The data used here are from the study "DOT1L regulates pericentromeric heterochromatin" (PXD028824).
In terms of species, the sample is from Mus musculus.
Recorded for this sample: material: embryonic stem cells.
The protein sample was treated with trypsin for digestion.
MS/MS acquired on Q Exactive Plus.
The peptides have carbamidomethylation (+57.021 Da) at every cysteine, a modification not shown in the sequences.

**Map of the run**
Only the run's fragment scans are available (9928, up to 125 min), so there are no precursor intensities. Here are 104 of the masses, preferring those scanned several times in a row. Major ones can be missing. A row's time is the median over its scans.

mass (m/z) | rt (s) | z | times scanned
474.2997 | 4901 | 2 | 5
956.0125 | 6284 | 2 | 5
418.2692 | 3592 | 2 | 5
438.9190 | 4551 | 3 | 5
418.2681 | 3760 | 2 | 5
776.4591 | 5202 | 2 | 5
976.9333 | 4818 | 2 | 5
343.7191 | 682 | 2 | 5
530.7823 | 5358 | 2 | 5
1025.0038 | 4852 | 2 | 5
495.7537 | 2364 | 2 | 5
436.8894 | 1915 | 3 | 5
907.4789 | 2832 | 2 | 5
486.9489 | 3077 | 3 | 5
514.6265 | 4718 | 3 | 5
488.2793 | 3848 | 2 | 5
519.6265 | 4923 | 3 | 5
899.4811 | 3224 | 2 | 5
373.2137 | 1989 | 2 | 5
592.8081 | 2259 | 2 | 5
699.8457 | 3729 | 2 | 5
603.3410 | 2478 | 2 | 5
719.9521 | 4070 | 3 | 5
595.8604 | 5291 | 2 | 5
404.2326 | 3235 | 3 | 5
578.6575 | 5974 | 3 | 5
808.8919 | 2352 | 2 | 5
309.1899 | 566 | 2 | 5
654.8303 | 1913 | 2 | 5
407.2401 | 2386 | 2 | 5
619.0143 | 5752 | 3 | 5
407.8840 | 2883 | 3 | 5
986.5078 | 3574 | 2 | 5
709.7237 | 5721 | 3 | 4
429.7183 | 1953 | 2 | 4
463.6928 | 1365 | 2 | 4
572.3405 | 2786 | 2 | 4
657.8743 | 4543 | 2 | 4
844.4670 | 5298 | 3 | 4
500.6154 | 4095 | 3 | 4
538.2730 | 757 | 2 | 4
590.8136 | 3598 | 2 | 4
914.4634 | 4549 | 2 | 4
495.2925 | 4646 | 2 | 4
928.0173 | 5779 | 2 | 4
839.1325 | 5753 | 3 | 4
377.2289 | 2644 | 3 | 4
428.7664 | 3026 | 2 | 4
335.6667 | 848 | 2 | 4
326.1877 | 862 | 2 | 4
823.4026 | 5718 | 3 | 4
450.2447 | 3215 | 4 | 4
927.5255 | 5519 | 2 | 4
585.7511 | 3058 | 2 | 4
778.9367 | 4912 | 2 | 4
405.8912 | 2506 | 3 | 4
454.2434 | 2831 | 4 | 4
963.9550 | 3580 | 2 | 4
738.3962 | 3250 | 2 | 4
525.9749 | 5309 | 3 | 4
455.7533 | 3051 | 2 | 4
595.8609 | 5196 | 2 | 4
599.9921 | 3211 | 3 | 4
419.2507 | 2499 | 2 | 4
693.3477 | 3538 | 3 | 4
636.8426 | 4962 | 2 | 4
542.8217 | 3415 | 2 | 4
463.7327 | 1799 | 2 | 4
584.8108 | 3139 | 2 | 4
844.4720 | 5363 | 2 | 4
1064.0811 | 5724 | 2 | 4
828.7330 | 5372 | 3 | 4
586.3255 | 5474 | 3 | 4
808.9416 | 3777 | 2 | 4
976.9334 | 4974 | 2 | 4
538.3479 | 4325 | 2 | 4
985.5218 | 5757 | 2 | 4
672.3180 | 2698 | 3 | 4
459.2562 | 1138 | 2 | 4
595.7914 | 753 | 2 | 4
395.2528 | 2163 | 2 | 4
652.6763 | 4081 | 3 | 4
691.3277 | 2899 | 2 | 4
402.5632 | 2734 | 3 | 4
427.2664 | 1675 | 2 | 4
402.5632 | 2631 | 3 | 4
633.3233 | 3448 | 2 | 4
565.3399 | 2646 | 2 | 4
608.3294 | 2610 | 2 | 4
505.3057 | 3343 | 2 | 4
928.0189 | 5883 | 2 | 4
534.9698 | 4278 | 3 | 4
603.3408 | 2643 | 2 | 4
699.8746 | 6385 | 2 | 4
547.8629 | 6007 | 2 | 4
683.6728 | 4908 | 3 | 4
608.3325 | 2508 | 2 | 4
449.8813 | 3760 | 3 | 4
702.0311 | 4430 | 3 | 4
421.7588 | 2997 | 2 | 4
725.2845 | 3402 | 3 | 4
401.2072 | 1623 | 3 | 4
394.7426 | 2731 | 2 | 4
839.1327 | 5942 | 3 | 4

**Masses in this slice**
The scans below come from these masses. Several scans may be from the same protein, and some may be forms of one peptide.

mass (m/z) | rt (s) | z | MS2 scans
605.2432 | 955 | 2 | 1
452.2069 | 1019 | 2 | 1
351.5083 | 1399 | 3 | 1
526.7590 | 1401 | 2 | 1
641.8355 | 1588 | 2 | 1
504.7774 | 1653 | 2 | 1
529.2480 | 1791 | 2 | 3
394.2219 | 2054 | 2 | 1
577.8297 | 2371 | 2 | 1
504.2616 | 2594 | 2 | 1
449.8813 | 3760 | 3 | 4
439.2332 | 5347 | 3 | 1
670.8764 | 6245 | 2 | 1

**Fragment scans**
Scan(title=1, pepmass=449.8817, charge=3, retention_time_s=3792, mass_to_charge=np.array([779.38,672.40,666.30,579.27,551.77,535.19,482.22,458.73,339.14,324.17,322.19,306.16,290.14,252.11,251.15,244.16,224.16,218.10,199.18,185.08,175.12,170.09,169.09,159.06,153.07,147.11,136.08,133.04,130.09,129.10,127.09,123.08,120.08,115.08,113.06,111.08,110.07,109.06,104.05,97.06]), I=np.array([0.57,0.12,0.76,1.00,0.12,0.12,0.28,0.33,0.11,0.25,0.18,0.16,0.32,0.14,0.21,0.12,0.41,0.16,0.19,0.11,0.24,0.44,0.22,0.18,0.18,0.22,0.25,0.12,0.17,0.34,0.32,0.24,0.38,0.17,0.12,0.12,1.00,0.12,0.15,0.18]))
Suggested sequence: NMSVHLSPCFR, probability 0.99
Identified fragments: 104.05 imm M; 110.07 imm H; 120.08 imm F; 133.04 imm C(cam); 175.12 y1; 218.10 a2; 251.15 internal HL; 290.14 y4 2+; 306.16 internal SVH-H2O; 322.19 y2; 324.17 internal SVH; 458.73 y7 2+; 482.22 y3; 551.77 y9 2+; 579.27 y4; 666.30 y5; 779.38 y6

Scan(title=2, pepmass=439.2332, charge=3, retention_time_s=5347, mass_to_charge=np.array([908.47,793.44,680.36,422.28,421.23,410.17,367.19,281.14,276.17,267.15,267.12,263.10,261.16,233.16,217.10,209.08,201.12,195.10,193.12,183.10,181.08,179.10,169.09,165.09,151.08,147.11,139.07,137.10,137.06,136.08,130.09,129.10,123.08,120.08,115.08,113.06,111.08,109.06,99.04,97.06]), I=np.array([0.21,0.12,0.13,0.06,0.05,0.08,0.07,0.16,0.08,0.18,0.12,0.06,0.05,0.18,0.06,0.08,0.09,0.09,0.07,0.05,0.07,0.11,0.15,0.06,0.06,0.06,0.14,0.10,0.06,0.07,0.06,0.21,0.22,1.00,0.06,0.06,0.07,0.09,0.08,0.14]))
Suggested sequence: IFFDIEEFKK, probability 0.90
Identified fragments: 120.08 imm F; 129.10 y1-H2O; 130.09 y1-NH3; 147.11 y1; 233.16 a2; 261.16 b2; 410.17 internal FFD; 422.28 y3; 680.36 y5; 793.44 y6; 908.47 y7

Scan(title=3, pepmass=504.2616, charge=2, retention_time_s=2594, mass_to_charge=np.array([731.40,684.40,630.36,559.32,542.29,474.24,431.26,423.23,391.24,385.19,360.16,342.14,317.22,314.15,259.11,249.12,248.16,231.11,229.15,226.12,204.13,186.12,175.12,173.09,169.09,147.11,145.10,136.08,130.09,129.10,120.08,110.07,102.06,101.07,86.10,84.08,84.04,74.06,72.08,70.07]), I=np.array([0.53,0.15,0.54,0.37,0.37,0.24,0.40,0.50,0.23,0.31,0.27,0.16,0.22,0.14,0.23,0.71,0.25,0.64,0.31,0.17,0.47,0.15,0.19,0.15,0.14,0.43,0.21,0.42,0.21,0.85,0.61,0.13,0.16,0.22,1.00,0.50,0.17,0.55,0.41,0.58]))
Suggested sequence: EFTAQNLGK, probability 0.99
Identified fragments: 74.06 imm T; 84.04 imm E-H2O; 84.08 imm K-NH3; 86.10 imm L/I; 101.07 imm Q; 102.06 a1; 120.08 imm F; 129.10 y1-H2O; 130.09 y1-NH3; 145.10 internal TA-CO; 147.11 y1; 173.09 internal TA; 186.12 y2-H2O; 204.13 y2; 249.12 a2; 259.11 b2-H2O; 314.15 internal AQN; 317.22 y3; 360.16 b3-H2O; 431.26 y4; 542.29 y5-NH3; 559.32 y5; 630.36 y6; 731.40 y7

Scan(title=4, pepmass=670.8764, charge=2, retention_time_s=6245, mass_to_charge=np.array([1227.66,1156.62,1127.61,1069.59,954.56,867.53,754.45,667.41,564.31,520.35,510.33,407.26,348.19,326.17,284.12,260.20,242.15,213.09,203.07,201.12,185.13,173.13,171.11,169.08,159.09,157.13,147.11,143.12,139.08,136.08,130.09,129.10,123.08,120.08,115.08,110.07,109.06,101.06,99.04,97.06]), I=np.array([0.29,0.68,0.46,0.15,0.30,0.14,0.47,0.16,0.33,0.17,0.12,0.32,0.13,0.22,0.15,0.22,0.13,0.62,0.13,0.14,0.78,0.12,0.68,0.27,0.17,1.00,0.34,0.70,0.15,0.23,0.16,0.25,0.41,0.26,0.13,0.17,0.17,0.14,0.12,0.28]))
Suggested sequence: IASDSLSFLFIK, probability 0.99
Identified fragments: 120.08 imm F; 129.10 y1-H2O; 130.09 y1-NH3; 147.11 y1; 157.13 a2; 173.13 internal SL-CO; 185.13 b2; 201.12 internal SL; 203.07 internal SD; 260.20 y2; 348.19 internal LSF; 407.26 y3; 520.35 y4; 667.41 y5; 754.45 y6; 867.53 y7; 954.56 y8; 1069.59 y9; 1156.62 y10; 1227.66 y11

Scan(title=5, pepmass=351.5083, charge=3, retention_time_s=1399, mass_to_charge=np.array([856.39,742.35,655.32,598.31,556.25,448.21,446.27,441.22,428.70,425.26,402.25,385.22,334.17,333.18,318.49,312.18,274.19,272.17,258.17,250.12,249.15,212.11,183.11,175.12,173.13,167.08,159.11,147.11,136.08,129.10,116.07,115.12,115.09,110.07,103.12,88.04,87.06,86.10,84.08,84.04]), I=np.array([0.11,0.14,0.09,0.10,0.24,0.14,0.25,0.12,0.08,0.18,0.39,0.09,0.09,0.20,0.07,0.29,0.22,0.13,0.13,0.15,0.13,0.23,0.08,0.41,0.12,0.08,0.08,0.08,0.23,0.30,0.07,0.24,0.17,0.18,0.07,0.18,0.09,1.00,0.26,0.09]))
Suggested sequence: VPNSVDEHR, probability 0.99
Identified fragments: 84.04 imm E-H2O; 87.06 imm N; 88.04 imm D; 110.07 imm H; 175.12 y1; 212.11 y3-H2O 2+; 312.18 y2; 318.49 y8 3+; 428.70 y7 2+; 441.22 y3; 556.25 y4; 655.32 y5; 742.35 y6; 856.39 y7

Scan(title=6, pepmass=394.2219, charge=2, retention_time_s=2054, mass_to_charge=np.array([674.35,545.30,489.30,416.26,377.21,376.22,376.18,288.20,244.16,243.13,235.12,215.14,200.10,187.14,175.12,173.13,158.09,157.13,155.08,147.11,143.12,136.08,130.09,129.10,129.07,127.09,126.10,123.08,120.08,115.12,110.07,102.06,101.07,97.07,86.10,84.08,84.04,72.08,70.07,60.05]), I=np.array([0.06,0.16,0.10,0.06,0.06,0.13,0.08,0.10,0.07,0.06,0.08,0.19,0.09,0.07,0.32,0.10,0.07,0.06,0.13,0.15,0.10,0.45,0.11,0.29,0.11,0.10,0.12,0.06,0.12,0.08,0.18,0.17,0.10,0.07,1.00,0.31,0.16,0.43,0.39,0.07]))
Suggested sequence: LEAEGLR, probability 0.90
Identified fragments: 84.04 imm E-H2O; 86.10 imm L/I; 102.06 imm E; 158.09 y1-NH3; 175.12 y1; 215.14 a2; 243.13 b2; 288.20 y2; 545.30 y5; 674.35 y6

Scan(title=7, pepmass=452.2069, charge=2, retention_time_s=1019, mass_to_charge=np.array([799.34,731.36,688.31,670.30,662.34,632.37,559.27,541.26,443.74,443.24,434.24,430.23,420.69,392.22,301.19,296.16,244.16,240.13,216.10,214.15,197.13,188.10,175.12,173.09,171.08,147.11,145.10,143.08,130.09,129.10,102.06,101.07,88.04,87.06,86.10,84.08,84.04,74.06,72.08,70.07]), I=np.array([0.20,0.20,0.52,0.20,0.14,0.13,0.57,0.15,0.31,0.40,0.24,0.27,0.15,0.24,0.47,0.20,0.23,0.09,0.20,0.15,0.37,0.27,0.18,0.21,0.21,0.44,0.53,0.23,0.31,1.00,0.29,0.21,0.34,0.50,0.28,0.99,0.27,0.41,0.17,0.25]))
Suggested sequence: NTEEEGPK, probability 0.99
Identified fragments: 70.07 imm P; 74.06 imm T; 84.04 imm E-H2O; 84.08 imm K-NH3; 87.06 a1; 102.06 imm E; 129.10 y1-H2O; 130.09 y1-NH3; 147.11 y1; 188.10 a2; 216.10 b2; 244.16 y2; 301.19 y3; 430.23 y4; 541.26 y5-H2O; 559.27 y5; 670.30 y6-H2O; 688.31 y6

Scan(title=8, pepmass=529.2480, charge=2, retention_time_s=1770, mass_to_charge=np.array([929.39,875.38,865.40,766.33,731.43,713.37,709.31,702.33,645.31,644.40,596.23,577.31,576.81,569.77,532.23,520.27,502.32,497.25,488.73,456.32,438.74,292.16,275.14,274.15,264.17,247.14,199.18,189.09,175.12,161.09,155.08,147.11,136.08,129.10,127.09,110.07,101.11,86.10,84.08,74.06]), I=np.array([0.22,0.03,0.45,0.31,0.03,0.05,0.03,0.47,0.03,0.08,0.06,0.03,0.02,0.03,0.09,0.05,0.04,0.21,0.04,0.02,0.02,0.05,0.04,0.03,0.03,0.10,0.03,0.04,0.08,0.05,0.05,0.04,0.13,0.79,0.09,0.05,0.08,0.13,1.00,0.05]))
Suggested sequence: KYGLNM(ox)CR, probability 0.99
Identified fragments: 84.08 imm K-NH3; 86.10 imm L/I; 101.11 a1; 136.08 imm Y; 175.12 y1; 264.17 a2; 274.15 b2-H2O; 275.14 b2-NH3; 292.16 b2; 497.25 precursor-CH4SO 2+; 532.23 y4-CH4SO; 596.23 y4; 702.33 y6-CH4SO; 709.31 y5; 766.33 y6; 865.40 y7-CH4SO; 929.39 y7

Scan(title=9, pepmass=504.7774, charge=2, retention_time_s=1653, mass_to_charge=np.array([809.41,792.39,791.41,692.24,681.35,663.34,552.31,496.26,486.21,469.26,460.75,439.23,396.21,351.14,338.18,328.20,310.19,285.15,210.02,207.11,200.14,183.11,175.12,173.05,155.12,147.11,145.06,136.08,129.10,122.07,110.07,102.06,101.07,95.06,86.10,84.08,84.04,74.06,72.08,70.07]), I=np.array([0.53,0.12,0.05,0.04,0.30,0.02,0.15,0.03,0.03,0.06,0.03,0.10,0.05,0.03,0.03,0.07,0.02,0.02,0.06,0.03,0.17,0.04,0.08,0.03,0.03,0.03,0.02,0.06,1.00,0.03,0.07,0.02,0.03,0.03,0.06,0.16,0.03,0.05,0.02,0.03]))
Suggested sequence: AKQEITYR, probability 0.99
Identified fragments: 74.06 imm T; 84.04 imm E-H2O; 84.08 imm K-NH3; 86.10 imm L/I; 101.07 imm Q; 102.06 imm E; 136.08 imm Y; 175.12 y1; 183.11 b2-NH3; 200.14 b2; 310.19 b3-H2O; 328.20 b3; 338.18 y2; 396.21 y6-H2O 2+; 439.23 y3; 460.75 y7-NH3 2+; 469.26 y7 2+; 496.26 precursor-NH3 2+; 552.31 y4; 663.34 y5-H2O; 681.35 y5; 791.41 y6-H2O; 792.39 y6-NH3; 809.41 y6

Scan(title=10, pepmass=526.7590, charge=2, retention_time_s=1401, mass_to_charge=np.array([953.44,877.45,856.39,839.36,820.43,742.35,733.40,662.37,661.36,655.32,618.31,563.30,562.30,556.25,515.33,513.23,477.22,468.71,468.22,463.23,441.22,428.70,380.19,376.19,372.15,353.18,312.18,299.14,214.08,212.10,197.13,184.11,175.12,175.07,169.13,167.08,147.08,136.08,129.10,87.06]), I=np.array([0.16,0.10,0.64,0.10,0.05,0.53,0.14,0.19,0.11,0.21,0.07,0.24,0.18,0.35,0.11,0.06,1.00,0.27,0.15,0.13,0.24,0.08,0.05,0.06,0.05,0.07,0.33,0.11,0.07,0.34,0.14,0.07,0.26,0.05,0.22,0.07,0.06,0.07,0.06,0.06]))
Same neutral mass as scan 5, at another charge and at about the same time. The peaks in common include that scan's y1, y2, y3, y4, y5, y6, y7 and y7 2+.
Suggested sequence: VPNSVDEHR, probability 0.99
Identified fragments: 87.06 imm N; 169.13 a2; 175.12 y1; 184.11 internal PN-CO; 197.13 b2; 212.10 internal PN; 299.14 internal PNS; 312.18 y2; 380.19 b4-H2O; 428.70 y7 2+; 441.22 y3; 468.22 y8-H2O 2+; 468.71 y8-NH3 2+; 477.22 y8 2+; 513.23 internal PNSVD; 556.25 y4; 655.32 y5; 742.35 y6; 839.36 y7-NH3; 856.39 y7; 953.44 y8

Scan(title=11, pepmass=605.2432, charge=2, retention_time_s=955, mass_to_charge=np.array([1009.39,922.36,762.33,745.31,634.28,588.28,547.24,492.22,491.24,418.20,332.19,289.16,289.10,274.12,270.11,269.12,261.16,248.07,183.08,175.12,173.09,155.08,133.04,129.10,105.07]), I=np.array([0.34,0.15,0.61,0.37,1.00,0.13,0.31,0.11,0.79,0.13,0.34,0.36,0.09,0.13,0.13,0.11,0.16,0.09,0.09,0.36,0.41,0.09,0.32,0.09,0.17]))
Suggested sequence: EASCQSEENR, probability 0.99
Identified fragments: 133.04 imm C(cam); 173.09 a2; 175.12 y1; 183.08 b2-H2O; 248.07 internal SC; 270.11 b3-H2O; 289.10 internal CQ; 289.16 y2; 418.20 y3; 547.24 y4; 634.28 y5; 745.31 y6-NH3; 762.33 y6; 922.36 y7; 1009.39 y8

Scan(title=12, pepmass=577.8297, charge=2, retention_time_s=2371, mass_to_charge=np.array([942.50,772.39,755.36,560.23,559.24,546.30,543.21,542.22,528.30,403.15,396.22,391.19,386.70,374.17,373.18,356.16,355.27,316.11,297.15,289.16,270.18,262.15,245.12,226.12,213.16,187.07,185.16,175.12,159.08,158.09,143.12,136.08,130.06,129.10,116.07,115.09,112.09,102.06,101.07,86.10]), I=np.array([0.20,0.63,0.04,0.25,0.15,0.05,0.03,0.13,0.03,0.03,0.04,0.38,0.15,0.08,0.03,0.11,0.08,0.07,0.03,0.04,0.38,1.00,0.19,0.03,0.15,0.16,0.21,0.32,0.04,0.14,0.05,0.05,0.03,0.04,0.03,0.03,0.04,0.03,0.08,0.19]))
Suggested sequence: VIGIPEKENR, probability 0.99
Identified fragments: 86.10 imm L/I; 102.06 imm E; 112.09 imm R-NH3; 158.09 y1-NH3; 175.12 y1; 185.16 a2; 213.16 b2; 270.18 b3; 289.16 y2; 386.70 y6 2+; 528.30 y9 2+; 546.30 y4; 755.36 y6-NH3; 772.39 y6; 942.50 y8

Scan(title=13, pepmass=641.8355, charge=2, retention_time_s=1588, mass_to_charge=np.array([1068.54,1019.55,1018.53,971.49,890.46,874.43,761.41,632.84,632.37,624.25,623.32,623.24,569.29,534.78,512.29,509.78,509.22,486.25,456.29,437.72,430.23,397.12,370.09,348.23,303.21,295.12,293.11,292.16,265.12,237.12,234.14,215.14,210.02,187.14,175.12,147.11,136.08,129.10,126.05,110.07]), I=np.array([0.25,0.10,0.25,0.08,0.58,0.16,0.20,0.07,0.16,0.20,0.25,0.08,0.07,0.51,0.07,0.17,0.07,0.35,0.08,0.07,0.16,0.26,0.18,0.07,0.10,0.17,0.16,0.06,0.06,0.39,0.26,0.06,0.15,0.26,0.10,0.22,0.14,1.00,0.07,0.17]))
Suggested sequence: TYKEETLDRK, probability 0.99
Identified fragments: 129.10 y1-H2O; 136.08 imm Y; 147.11 y1; 237.12 a2; 265.12 b2; 303.21 y2; 509.78 y8 2+; 632.37 y5; 632.84 precursor-H2O 2+; 761.41 y6; 890.46 y7; 1018.53 y8

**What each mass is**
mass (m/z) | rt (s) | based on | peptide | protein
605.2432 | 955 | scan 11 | EASCQSEENR | L1td1
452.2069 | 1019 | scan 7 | NTEEEGPK | Bclaf1
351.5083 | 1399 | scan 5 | VPNSVDEHR | L1td1
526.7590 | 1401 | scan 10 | VPNSVDEHR | L1td1
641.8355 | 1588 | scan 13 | TYKEETLDRK | L1td1
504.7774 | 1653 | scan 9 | AKQEITYR | L1td1
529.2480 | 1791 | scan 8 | KYGLNM(ox)CR | Rps29
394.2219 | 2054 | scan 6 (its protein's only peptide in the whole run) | LEAEGLR | Leng9 (rests on one peptide)
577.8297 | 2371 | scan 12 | VIGIPEKENR | L1td1
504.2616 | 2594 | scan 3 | EFTAQNLGK | Eif3h
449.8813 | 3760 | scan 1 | NMSVHLSPCFR | Rps11
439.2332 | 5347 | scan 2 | IFFDIEEFKK | L1td1
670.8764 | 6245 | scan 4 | IASDSLSFLFIK | L1td1

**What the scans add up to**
- Scans 2, 4, 5, 9, 10, 11, 12 and 13: 7 peptides of LINE-1 type transposase domain-containing protein 1 (L1td1, Q587J6). These scans cover residues 177-186, 306-317, 328-337, 623-632, 664-672, 697-704 and 757-766 of its 782 residues.